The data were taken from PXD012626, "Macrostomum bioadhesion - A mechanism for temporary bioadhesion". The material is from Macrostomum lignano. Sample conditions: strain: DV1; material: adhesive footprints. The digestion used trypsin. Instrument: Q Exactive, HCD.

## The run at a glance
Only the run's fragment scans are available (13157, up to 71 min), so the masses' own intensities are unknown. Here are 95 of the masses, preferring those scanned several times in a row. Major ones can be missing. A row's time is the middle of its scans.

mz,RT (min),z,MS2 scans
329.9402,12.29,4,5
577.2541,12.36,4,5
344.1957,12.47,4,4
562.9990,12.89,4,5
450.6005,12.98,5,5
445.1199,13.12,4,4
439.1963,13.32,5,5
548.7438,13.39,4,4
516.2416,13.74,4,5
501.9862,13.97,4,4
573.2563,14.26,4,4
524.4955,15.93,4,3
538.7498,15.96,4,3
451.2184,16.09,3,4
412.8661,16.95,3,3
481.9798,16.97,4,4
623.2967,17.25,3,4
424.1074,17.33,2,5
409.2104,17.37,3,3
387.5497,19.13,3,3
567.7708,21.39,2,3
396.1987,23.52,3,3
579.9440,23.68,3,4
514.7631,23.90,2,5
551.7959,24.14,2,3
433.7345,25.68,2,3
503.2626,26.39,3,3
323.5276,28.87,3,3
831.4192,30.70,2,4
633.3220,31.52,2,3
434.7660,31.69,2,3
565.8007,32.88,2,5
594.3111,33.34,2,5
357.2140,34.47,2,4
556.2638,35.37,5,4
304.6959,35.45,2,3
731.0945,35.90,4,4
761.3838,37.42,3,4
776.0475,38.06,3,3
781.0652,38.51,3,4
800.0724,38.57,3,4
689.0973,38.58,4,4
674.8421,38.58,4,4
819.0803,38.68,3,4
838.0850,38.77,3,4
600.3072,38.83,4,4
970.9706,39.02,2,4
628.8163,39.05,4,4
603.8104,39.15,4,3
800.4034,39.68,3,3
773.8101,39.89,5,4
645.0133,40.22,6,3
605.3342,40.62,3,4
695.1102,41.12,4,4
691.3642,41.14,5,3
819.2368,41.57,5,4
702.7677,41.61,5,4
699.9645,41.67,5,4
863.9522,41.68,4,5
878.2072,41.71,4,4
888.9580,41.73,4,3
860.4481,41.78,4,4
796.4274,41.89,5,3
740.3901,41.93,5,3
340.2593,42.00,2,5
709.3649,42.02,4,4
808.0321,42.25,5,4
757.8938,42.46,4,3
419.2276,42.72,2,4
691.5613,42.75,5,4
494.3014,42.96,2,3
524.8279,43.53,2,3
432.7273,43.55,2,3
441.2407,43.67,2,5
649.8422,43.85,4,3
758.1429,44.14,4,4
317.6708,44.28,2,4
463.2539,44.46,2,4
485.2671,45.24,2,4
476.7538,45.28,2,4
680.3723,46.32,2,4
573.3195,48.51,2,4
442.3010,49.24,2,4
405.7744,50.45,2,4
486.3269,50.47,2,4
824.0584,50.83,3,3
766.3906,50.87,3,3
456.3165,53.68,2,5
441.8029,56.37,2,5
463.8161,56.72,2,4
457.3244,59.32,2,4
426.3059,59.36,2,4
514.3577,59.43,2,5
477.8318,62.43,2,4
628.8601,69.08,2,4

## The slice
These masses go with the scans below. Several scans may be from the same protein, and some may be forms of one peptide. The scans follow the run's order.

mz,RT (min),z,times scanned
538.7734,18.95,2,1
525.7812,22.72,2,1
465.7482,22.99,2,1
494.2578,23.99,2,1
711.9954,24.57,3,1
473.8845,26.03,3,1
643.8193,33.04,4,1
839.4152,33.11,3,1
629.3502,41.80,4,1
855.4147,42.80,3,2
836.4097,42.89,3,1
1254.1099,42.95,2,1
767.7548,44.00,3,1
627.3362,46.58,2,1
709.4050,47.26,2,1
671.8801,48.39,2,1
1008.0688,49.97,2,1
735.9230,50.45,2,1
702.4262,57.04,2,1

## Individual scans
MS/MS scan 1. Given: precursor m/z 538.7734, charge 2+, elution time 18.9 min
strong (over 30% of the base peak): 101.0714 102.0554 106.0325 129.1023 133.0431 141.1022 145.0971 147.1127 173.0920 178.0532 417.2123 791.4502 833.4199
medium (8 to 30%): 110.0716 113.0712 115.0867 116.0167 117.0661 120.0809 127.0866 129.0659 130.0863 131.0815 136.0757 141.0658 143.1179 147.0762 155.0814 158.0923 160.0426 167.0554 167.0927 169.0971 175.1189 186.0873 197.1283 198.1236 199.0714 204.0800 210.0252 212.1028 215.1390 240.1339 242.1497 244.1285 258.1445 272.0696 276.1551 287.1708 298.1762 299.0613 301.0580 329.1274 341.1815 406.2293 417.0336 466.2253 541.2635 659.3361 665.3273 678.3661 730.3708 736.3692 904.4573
Possible peptides: {"TAAPAC[Carbamidomethyl]VATSK": "99%"}
Peak annotations:
129.1023	y1-18
130.0863	y1-17
133.0431	Imm-C(cam)
145.0971	a2
147.1127	y1
155.0814	b2-18
173.0920	b2
240.1339	internal AAP
244.1285	b3
329.1274	internal PAC[Carbamidomethyl]
341.1815	b4
406.2293	y4
417.2123	y8^2
665.3273	y6
736.3692	y7
833.4199	y8
904.4573	y9

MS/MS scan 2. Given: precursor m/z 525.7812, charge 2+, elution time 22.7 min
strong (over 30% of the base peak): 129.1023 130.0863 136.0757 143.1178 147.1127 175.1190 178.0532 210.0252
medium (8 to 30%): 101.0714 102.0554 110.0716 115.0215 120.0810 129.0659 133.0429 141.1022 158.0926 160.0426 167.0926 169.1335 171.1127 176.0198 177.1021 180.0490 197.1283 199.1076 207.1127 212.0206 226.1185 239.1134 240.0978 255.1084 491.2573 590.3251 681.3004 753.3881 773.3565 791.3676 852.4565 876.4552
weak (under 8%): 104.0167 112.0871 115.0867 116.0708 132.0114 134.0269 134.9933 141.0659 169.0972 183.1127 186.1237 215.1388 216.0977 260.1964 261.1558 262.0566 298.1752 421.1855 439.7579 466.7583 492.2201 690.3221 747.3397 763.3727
Possible peptides: {"TPVYVTSQR": "99%"}
Peak annotations:
101.0714	Imm-Q
112.0871	Imm-R-17
136.0757	Imm-Y
158.0926	y1-17
171.1127	a2
175.1190	y1
199.1076	b2
298.1752	b3
491.2573	y4
590.3251	y5
753.3881	y6
852.4565	y7

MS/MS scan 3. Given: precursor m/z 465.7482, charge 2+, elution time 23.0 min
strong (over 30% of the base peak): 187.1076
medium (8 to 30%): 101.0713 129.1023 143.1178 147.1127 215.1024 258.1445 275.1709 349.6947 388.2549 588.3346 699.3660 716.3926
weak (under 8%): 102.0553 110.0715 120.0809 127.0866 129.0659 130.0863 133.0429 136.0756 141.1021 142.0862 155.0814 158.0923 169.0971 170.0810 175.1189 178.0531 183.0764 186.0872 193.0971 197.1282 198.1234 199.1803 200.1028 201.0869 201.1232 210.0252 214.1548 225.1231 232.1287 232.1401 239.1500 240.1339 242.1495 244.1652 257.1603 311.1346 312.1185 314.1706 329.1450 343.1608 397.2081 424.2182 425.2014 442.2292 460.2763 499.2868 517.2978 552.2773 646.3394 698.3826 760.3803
Possible peptides: {"DVQAELQK": "99%"}
Peak annotations:
101.0713	Imm-Q
102.0553	Imm-E
129.1023	y1-18
130.0863	y1-17
147.1127	y1
183.0764	internal AE-18
187.1076	a2
200.1028	internal QA
201.0869	internal AE
214.1548	internal LQ-28
215.1024	b2
242.1495	internal LQ
257.1603	y2-18
258.1445	y2-17
275.1709	y2
311.1346	internal QAE-18
314.1706	internal AEL
329.1450	internal QAE
343.1608	b3
349.6947	y6-18^2
388.2549	y3
442.2292	internal QAEL
499.2868	y4-18
517.2978	y4
588.3346	y5
698.3826	y6-18
699.3660	y6-17
716.3926	y6

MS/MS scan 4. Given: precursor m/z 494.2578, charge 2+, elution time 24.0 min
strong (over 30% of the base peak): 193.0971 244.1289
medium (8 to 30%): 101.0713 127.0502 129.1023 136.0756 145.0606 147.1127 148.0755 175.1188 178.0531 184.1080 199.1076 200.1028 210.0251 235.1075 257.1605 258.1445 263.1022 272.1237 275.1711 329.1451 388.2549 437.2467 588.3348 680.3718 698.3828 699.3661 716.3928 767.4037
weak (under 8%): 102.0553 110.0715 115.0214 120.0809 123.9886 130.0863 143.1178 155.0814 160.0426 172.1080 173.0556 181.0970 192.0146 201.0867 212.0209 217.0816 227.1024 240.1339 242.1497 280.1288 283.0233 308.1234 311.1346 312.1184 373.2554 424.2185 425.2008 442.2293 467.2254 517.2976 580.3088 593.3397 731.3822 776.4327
Against scan 3, the neutral mass is about 57.02 Da heavier. Recurring here: that scan's y1, y2, y3, y4, y5 and y6. Shifted by that mass: that scan's b2 to 272.1237.
Possible peptides: {"[Carbamidomethyl]-DVQAELQK": "85%", "D[Carbamidomethyl]VQAELQK": "5%"}
Positional isomers that this scan does not fully resolve.
Peak annotations, assuming the first:
101.0713	Imm-Q
102.0553	Imm-E
129.1023	y1-18
130.0863	y1-17
145.0606	a1
147.1127	y1
173.0556	b1
244.1289	a2
257.1605	y2-18
258.1445	y2-17
272.1237	b2
275.1711	y2
311.1346	internal QAE-18
329.1451	internal QAE
388.2549	y3
442.2293	internal QAEL
517.2976	y4
588.3348	y5
698.3828	y6-18
699.3661	y6-17
716.3928	y6

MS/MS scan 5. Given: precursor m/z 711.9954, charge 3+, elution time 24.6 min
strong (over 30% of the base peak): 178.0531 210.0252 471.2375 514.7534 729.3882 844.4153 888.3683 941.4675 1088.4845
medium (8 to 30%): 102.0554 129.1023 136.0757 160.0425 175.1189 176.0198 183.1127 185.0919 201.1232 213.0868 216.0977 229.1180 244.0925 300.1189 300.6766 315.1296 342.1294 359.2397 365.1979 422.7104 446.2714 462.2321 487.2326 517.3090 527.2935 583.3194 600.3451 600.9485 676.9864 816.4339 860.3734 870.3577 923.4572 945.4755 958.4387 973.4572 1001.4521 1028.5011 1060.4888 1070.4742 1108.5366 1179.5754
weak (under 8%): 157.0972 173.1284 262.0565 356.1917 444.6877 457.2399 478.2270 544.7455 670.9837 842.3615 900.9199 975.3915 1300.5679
Possible peptides: unassigned

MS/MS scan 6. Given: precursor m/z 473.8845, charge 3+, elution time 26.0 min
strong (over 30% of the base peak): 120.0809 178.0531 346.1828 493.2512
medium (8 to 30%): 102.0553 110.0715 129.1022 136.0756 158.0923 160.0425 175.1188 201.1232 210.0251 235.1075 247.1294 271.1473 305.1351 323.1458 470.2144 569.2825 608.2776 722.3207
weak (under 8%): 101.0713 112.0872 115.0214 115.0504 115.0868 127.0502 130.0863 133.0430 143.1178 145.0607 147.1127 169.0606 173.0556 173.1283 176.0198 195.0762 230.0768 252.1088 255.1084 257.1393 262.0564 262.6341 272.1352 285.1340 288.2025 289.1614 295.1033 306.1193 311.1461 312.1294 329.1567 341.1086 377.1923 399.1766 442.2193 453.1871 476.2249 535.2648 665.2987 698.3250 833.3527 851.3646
Possible peptides: {"ANHFVEGGDFGNR": "99%"}
Peak annotations:
102.0553	Imm-E
110.0715	Imm-H
112.0872	Imm-R-17
115.0504	internal GG
120.0809	Imm-F
145.0607	internal GD-28
158.0923	a2
169.0606	b2-17
173.0556	internal GD
175.1188	y1
230.0768	internal GGD
247.1294	y4^2
252.1088	internal NH
257.1393	internal HF-28
272.1352	y2-17
285.1340	internal HF
289.1614	y2
305.1351	b3-18
306.1193	b3-17
323.1458	b3
329.1567	y3-17
346.1828	y3
399.1766	internal NHF
442.2193	a4
453.1871	b4-17
470.2144	b4
476.2249	y4-17
493.2512	y4
569.2825	b5
608.2776	y5
665.2987	y6
698.3250	b6
722.3207	y7
833.3527	y8-18
851.3646	y8

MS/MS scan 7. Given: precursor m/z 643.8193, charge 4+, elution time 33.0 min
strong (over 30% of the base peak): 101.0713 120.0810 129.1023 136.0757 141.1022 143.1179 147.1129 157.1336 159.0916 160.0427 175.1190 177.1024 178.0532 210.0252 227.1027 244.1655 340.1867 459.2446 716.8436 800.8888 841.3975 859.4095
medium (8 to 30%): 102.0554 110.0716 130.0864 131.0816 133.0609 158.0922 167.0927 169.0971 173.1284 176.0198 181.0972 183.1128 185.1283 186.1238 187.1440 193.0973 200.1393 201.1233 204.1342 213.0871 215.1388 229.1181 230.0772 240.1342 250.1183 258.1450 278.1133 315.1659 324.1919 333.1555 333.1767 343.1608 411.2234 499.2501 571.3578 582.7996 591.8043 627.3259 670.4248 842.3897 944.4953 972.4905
Possible peptides: {"WRPSTSGSLPASQGLSH[Carbamidomethyl]EDTVFR": "30%"}
Peak annotations:
101.0713	Imm-Q
102.0554	Imm-E
110.0716	Imm-H
120.0810	Imm-F
158.0922	y1-17
159.0916	Imm-W
175.1190	y1
716.8436	y12^2
800.8888	y14^2
841.3975	b8-18
859.4095	b8
944.4953	a9
972.4905	b9

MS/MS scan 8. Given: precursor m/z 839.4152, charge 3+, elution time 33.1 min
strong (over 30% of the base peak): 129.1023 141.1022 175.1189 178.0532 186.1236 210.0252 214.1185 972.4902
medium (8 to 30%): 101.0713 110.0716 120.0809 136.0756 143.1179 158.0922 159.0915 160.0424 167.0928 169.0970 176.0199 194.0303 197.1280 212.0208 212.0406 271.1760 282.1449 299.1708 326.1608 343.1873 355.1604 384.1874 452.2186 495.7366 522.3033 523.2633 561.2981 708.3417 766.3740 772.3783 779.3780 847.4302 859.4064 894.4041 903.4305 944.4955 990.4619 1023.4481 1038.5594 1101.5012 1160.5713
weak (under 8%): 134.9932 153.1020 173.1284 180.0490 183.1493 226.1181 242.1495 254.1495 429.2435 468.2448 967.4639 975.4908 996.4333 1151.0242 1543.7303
Possible peptides: {"WRPSTSGSLPASQGLSHEDTVFR via the M+1 peak": "90%"}
Peak annotations:
101.0713	Imm-Q
110.0716	Imm-H
120.0809	Imm-F
158.0922	y1-17
159.0915	Imm-W
175.1189	y1
299.1708	internal QGL
326.1608	b2-17
343.1873	b2
384.1874	internal PASQ
452.2186	y7^2
495.7366	y8^2
522.3033	y4
766.3740	y6
772.3783	b7
859.4064	b8
903.4305	y7
944.4955	a9
972.4902	b9
990.4619	y8
1160.5713	y10

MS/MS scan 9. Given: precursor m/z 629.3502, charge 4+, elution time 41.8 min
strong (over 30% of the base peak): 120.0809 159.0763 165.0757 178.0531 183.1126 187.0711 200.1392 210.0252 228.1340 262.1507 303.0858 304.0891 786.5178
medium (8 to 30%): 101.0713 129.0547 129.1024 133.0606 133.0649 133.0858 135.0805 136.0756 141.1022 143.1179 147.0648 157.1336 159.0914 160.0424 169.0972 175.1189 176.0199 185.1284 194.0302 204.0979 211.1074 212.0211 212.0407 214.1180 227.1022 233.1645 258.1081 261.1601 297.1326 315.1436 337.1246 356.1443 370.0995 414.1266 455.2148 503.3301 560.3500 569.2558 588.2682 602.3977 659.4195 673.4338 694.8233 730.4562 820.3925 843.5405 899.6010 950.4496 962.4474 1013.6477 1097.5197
Possible peptides: none found

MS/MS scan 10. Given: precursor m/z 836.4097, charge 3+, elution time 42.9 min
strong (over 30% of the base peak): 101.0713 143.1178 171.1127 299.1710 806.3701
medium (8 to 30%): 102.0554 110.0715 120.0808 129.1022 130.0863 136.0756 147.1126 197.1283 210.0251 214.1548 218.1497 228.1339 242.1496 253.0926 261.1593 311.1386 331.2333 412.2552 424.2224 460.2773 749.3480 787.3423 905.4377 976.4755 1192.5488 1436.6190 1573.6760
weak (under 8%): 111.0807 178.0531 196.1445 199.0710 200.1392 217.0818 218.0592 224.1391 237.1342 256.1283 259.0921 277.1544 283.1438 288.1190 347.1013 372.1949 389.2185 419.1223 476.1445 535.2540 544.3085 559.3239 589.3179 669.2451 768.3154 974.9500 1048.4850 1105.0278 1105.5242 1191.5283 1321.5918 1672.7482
Possible peptides: {"AVQLFYLVHDESEAVGC[Carbamidomethyl]EELAK": "99%"}
Peak annotations:
101.0713	Imm-Q
102.0554	Imm-E
110.0715	Imm-H
120.0808	Imm-F
129.1022	y1-18
130.0863	y1-17
136.0756	Imm-Y
143.1178	a2
147.1126	y1
171.1127	b2
199.0710	internal ES-18
200.1392	y2-18
214.1548	internal QL-28
217.0818	internal ES
218.0592	internal GC[Carbamidomethyl]
218.1497	y2
228.1339	internal VQ
237.1342	internal VH
242.1496	internal QL
253.0926	internal HD
259.0921	internal EE
261.1593	internal LF
277.1544	internal YL
283.1438	internal FY-28
288.1190	internal SEA
299.1710	b3
311.1386	internal FY
331.2333	y3
347.1013	internal GC[Carbamidomethyl]E
389.2185	internal QLF
412.2552	b4
419.1223	internal C[Carbamidomethyl]EE
424.2224	internal LFY
460.2773	y4
476.1445	internal GC[Carbamidomethyl]EE
559.3239	b5
589.3179	y5
749.3480	y6
787.3423	y14^2
806.3701	y7
905.4377	y8
974.9500	y17^2
976.4755	y9
1048.4850	y18^2
1105.0278	y19^2
1105.5242	y10
1192.5488	y11
1321.5918	y12
1436.6190	y13
1573.6760	y14
1672.7482	y15

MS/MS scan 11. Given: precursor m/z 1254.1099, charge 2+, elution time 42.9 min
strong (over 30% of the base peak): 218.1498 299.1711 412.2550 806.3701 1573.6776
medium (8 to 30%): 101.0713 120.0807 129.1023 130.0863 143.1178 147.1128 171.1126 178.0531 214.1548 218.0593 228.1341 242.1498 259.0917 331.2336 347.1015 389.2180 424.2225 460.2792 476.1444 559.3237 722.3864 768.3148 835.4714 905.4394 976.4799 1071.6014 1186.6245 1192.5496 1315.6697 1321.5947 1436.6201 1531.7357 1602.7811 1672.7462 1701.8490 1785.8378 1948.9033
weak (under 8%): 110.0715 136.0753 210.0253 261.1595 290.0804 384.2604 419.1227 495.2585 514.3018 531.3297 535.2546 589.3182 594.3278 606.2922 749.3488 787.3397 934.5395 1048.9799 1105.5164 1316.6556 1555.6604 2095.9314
The same neutral mass as scan 10, in a different charge state and at about the same time. The peaks in common include scan 10's y9, y10, y11, y12, y13, y14, y14^2 and y15.
Possible peptides: {"AVQLFYLVHDESEAVGC[Carbamidomethyl]EELAK": "99%"}
Peak annotations:
101.0713	Imm-Q
110.0715	Imm-H
120.0807	Imm-F
129.1023	y1-18
130.0863	y1-17
136.0753	Imm-Y
143.1178	a2
147.1128	y1
171.1126	b2
214.1548	internal QL-28
218.0593	internal GC[Carbamidomethyl]
218.1498	y2
228.1341	internal VQ
242.1498	internal QL
259.0917	internal EE
261.1595	internal LF
290.0804	internal C[Carbamidomethyl]E
299.1711	b3
331.2336	y3
347.1015	internal GC[Carbamidomethyl]E
384.2604	a4
389.2180	internal QLF
412.2550	b4
419.1227	internal C[Carbamidomethyl]EE
424.2225	internal LFY
460.2792	y4
476.1444	internal GC[Carbamidomethyl]EE
531.3297	a5
559.3237	b5
589.3182	y5
722.3864	b6
749.3488	y6
787.3397	y14^2
806.3701	y7
835.4714	b7
905.4394	y8
934.5395	b8
976.4799	y9
1071.6014	b9
1105.5164	y10
1186.6245	b10
1192.5496	y11
1315.6697	b11
1321.5947	y12
1436.6201	y13
1531.7357	b13
1555.6604	y14-18
1573.6776	y14
1602.7811	b14
1672.7462	y15
1701.8490	b15
1785.8378	y16
1948.9033	y17

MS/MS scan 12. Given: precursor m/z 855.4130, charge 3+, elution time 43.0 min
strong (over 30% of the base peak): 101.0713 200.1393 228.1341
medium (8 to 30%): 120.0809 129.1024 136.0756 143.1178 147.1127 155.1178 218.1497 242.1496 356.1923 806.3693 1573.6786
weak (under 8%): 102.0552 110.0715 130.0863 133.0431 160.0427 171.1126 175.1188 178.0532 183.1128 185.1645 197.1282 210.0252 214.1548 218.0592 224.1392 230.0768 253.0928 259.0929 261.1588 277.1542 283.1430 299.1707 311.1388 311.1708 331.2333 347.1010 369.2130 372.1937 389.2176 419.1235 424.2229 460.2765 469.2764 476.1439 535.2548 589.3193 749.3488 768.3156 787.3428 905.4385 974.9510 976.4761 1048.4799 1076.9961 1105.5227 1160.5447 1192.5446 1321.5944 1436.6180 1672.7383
Relative to scan 10, this peptide measures about 57.01 Da heavier. Recurring here: that scan's y11, y12, y13, y14, y14^2, y15, y17^2 and y18^2. Moved by the same mass: scan 10's b4 to 469.2764.
Possible peptides: {"[Carbamidomethyl]-AVQLFYLVHDESEAVGC[Carbamidomethyl]EELAK": "70%"}
Peak annotations:
101.0713	a1
102.0552	Imm-E
110.0715	Imm-H
120.0809	Imm-F
129.1024	y1-18
130.0863	y1-17
133.0431	Imm-C(cam)
136.0756	Imm-Y
143.1178	internal AV-28
147.1127	y1
171.1126	internal AV
200.1393	a2
214.1548	internal QL-28
218.0592	internal GC[Carbamidomethyl]
218.1497	y2
228.1341	b2
242.1496	internal QL
253.0928	internal HD
259.0929	internal EE
261.1588	internal LF
277.1542	internal YL
283.1430	internal FY-28
311.1388	internal FY
331.2333	y3
347.1010	internal GC[Carbamidomethyl]E
356.1923	b3
389.2176	internal QLF
419.1235	internal C[Carbamidomethyl]EE
424.2229	internal LFY
460.2765	y4
469.2764	b4
476.1439	internal GC[Carbamidomethyl]EE
589.3193	y5
749.3488	y6
787.3428	y14^2
806.3693	y7
905.4385	y8
974.9510	y17^2
976.4761	y9
1048.4799	y18^2
1105.5227	y10
1160.5447	y20-17^2
1192.5446	y11
1321.5944	y12
1436.6180	y13
1573.6786	y14
1672.7383	y15

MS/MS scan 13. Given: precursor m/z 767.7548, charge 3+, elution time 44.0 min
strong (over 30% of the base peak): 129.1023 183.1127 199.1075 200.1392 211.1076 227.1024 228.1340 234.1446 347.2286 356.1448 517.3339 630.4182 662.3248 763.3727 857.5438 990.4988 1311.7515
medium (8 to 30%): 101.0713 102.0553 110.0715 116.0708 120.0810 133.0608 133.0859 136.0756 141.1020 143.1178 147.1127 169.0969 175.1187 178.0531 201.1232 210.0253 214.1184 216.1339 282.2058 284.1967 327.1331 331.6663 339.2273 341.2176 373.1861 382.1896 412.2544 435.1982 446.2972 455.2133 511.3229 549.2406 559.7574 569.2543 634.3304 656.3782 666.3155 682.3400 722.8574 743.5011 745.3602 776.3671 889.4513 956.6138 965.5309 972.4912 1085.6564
Possible peptides: {"LNPAEHNLTPEEVNILAVISK": "99%"}
Peak annotations:
102.0553	Imm-E
110.0715	Imm-H
129.1023	y1-18
141.1020	internal PA-28
147.1127	y1
169.0969	internal PA
183.1127	internal IS-18
199.1075	internal TP
200.1392	a2
201.1232	internal IS
211.1076	b2-17
214.1184	internal VN
216.1339	y2-18
227.1024	internal PE
228.1340	b2
234.1446	y2
284.1967	internal LAV
331.6663	b6^2
341.2176	internal NIL
347.2286	y3
356.1448	internal PEE
412.2544	internal NILA
435.1982	internal PAEH
446.2972	y4
455.2133	internal PEEV
517.3339	y5
549.2406	internal PAEHN
569.2543	internal PEEVN
630.4182	y6
634.3304	a6
656.3782	y12^2
662.3248	b6
682.3400	internal PEEVNI
722.8574	b13^2
743.5011	y7
776.3671	b7
857.5438	y8
889.4513	b8
956.6138	y9
972.4912	b9-18
990.4988	b9
1085.6564	y10
1311.7515	y12

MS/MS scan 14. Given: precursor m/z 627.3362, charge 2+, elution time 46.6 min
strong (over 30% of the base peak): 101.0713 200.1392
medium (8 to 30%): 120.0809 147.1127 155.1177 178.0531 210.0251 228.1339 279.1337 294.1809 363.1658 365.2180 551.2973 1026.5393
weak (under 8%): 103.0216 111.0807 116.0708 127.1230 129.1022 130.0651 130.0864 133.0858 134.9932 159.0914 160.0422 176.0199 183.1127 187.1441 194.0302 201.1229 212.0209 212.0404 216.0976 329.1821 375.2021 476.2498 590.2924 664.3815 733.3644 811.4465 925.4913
Possible peptides: {"[Carbamidomethyl]-AVTNFLWAFK": "70%"}
Peak annotations:
101.0713	a1
120.0809	Imm-F
129.1022	y1-18
130.0864	y1-17
147.1127	y1
159.0914	Imm-W
183.1127	internal VT-18
200.1392	a2
201.1229	internal VT
216.0976	internal TN
228.1339	b2
294.1809	y2
329.1821	b3
363.1658	internal TNF
365.2180	y3
375.2021	internal NFL
476.2498	internal TNFL
551.2973	y4
590.2924	b5
664.3815	y5
811.4465	y6
925.4913	y7
1026.5393	y8

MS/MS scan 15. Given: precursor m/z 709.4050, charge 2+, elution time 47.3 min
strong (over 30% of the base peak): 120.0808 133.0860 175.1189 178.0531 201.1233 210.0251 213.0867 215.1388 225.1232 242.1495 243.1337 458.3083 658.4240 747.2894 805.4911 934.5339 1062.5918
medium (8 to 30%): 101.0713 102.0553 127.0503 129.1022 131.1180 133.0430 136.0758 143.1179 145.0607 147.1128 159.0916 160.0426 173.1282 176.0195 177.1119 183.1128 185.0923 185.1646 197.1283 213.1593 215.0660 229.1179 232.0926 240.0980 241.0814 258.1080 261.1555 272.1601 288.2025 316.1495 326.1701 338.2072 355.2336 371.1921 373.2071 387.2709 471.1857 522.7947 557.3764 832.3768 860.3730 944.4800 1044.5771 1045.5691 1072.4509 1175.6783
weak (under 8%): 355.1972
Possible peptides: {"ELLQEFTVAVLR": "99%"}
Peak annotations:
101.0713	Imm-Q
102.0553	a1
120.0808	Imm-F
173.1282	internal TV-28
175.1189	y1
183.1128	internal TV-18
185.1646	internal VL-28
201.1233	internal TV
213.1593	internal VL
215.1388	a2
225.1232	b2-18
240.0980	internal QE-18
242.1495	internal LQ
243.1337	b2
258.1080	internal QE
272.1601	internal TVA
288.2025	y2
338.2072	b3-18
355.2336	internal LLQ
371.1921	internal LQE
387.2709	y3
458.3083	y4
522.7947	y9-18^2
557.3764	y5
658.4240	y6
805.4911	y7
934.5339	y8
1044.5771	y9-18
1045.5691	y9-17
1062.5918	y9
1175.6783	y10

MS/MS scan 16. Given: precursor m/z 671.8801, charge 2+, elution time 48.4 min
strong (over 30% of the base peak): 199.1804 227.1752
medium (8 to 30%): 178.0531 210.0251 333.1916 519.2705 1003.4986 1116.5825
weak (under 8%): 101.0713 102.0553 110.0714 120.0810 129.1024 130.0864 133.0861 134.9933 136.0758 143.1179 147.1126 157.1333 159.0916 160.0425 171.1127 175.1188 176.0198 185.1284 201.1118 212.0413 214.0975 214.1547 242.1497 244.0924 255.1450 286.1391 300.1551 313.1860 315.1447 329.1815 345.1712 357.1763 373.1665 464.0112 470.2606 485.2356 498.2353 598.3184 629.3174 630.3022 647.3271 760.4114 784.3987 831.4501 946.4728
Possible peptides: {"LIIGDALQWWK": "99%"}
Peak annotations:
101.0713	Imm-Q
129.1024	y1-18
130.0864	y1-17
143.1179	internal IG-28
147.1126	y1
157.1333	internal AL-28
159.0916	Imm-W
171.1127	internal IG
185.1284	internal AL
199.1804	a2
214.1547	internal LQ-28
227.1752	b2
242.1497	internal LQ
244.0924	internal GDA
286.1391	internal IGD
300.1551	internal DAL
313.1860	internal ALQ
315.1447	internal QW
333.1916	y2
345.1712	internal WW-28
357.1763	internal IGDA
373.1665	internal WW
519.2705	y3
629.3174	y4-18
630.3022	y4-17
647.3271	y4
760.4114	y5
831.4501	y6
946.4728	y7
1003.4986	y8
1116.5825	y9

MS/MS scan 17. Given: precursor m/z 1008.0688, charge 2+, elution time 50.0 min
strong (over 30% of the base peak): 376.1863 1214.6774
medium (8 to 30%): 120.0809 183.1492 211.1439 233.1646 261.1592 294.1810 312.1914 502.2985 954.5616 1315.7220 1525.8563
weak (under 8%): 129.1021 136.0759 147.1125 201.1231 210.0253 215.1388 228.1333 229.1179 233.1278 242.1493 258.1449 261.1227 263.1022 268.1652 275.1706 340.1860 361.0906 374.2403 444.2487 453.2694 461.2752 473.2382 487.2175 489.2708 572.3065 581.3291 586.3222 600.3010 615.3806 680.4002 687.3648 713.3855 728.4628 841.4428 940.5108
Possible peptides: {"LFDLPITPYPELLQVQK via the M+1 peak": "99%"}
Peak annotations:
120.0809	Imm-F
129.1021	y1-18
136.0759	Imm-Y
147.1125	y1
183.1492	internal LP-28
201.1231	internal DL-28
211.1439	internal LP
215.1388	internal IT
228.1333	internal QV
229.1179	internal DL
233.1278	internal PY-28
233.1646	a2
242.1493	internal LQ
258.1449	y2-17
261.1227	internal PY
261.1592	b2
263.1022	internal FD
275.1706	y2
294.1810	internal PIT-18
312.1914	internal PIT
340.1860	internal PEL
374.2403	y3
376.1863	b3
453.2694	internal PELL
461.2752	a4
473.2382	internal FDLP
487.2175	internal PYPE
489.2708	b4
502.2985	y4
572.3065	internal PITPY
581.3291	internal PELLQ
586.3222	b5
600.3010	internal PYPEL
615.3806	y5
680.4002	internal PELLQV
713.3855	internal PYPELL
728.4628	y6
954.5616	y8
1214.6774	y10
1315.7220	y11
1525.8563	y13

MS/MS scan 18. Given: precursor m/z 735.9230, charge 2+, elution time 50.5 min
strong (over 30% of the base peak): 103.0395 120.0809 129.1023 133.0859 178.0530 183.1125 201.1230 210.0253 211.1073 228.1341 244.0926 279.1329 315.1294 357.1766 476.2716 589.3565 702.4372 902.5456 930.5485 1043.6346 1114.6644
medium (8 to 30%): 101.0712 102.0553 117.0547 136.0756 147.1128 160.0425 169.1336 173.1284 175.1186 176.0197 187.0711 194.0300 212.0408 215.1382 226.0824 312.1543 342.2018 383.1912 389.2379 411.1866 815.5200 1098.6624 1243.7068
Possible peptides: {"LNEALDLILSLEK": "99%"}
Peak annotations:
102.0553	Imm-E
129.1023	y1-18
147.1128	y1
211.1073	b2-17
228.1341	b2
315.1294	internal NEA
342.2018	internal LDL
357.1766	b3
389.2379	y3
411.1866	b4-17
476.2716	y4
589.3565	y5
702.4372	y6
815.5200	y7
930.5485	y8
1043.6346	y9
1114.6644	y10
1243.7068	y11

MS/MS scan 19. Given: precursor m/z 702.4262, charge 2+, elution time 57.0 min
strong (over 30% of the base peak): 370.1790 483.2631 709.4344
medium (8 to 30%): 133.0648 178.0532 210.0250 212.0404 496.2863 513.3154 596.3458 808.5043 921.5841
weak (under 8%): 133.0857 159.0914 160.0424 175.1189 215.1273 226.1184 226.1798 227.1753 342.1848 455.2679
Possible peptides: {"C[Pyro-carbamidomethyl]IILLVPVPQLR": "70%"}
Peak annotations:
175.1189	y1
226.1184	internal PQ
227.1753	internal II
342.1848	a3
370.1790	b3
455.2679	a4
483.2631	b4
496.2863	y4-17
513.3154	y4
596.3458	b5
709.4344	y6
808.5043	y7
921.5841	y8

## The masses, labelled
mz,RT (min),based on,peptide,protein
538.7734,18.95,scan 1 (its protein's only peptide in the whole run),TAAPAC[Carbamidomethyl]VATSK,Uncharacterized protein (A0A267FV98) (rests on one peptide)
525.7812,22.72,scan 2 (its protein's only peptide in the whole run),TPVYVTSQR,AAA+ ATPase domain-containing protein (A0A267GW52) (rests on one peptide)
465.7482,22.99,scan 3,DVQAELQK,Calmodulin (A0A1I8HMP7)
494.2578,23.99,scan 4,[Carbamidomethyl]-DVQAELQK (site uncertain),Calmodulin (A0A1I8HMP7)
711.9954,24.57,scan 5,unassigned,-
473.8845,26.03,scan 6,ANHFVEGGDFGNR,Large ribosomal subunit protein uL30 (A0A1I8IDL0)
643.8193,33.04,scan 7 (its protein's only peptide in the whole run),WRPSTSGSLPASQGLSH[Carbamidomethyl]EDTVFR (only a guess),"Uncharacterized protein (A0A267FIS2), if the peptide is right (rests on one peptide)"
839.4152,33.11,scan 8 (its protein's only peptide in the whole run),WRPSTSGSLPASQGLSHEDTVFR via the M+1 peak,Uncharacterized protein (A0A267FIS2) (rests on one peptide)
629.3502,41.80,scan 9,unassigned,-
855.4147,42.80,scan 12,[Carbamidomethyl]-AVQLFYLVHDESEAVGC[Carbamidomethyl]EELAK (uncertain),"Calmodulin (A0A1I8HMP7), if the peptide is right"
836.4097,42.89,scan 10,AVQLFYLVHDESEAVGC[Carbamidomethyl]EELAK,Calmodulin (A0A1I8HMP7)
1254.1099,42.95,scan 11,AVQLFYLVHDESEAVGC[Carbamidomethyl]EELAK,Calmodulin (A0A1I8HMP7)
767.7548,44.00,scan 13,LNPAEHNLTPEEVNILAVISK,Calmodulin (A0A1I8HMP7)
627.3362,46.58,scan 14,[Carbamidomethyl]-AVTNFLWAFK (uncertain),"Large ribosomal subunit protein uL30 (A0A1I8IDL0), if the peptide is right"
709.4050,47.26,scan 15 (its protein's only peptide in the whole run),ELLQEFTVAVLR,cAMP-dependent protein kinase type II regulatory subunit (A0A267G1B9) (rests on one peptide)
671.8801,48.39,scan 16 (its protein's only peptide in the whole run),LIIGDALQWWK,FAS1 domain-containing protein (A0A267F795) (rests on one peptide)
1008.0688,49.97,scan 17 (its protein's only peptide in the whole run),LFDLPITPYPELLQVQK via the M+1 peak,AAA+ ATPase domain-containing protein (A0A267GW52) (rests on one peptide)
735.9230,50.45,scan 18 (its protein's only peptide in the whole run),LNEALDLILSLEK,PCI domain-containing protein (A0A267H7K1) (rests on one peptide)
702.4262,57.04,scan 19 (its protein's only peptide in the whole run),C[Pyro-carbamidomethyl]IILLVPVPQLR (uncertain),"40S ribosomal protein S7 (A0A267H1R3), if the peptide is right (rests on one peptide)"

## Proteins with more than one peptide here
- Scans 2 and 17: 2 peptides of AAA+ ATPase domain-containing protein (BOX15_Mlig016204g1, A0A267GW52). These scans cover residues 1460-1476 and 4647-4655 of its 4690 residues.
- Scans 3, 4, 10, 11 and 13: 3 peptides of Calmodulin (A0A1I8HMP7). These scans cover residues 84-126 and 144-151 of its 309 residues. Scan 12 may belong here too.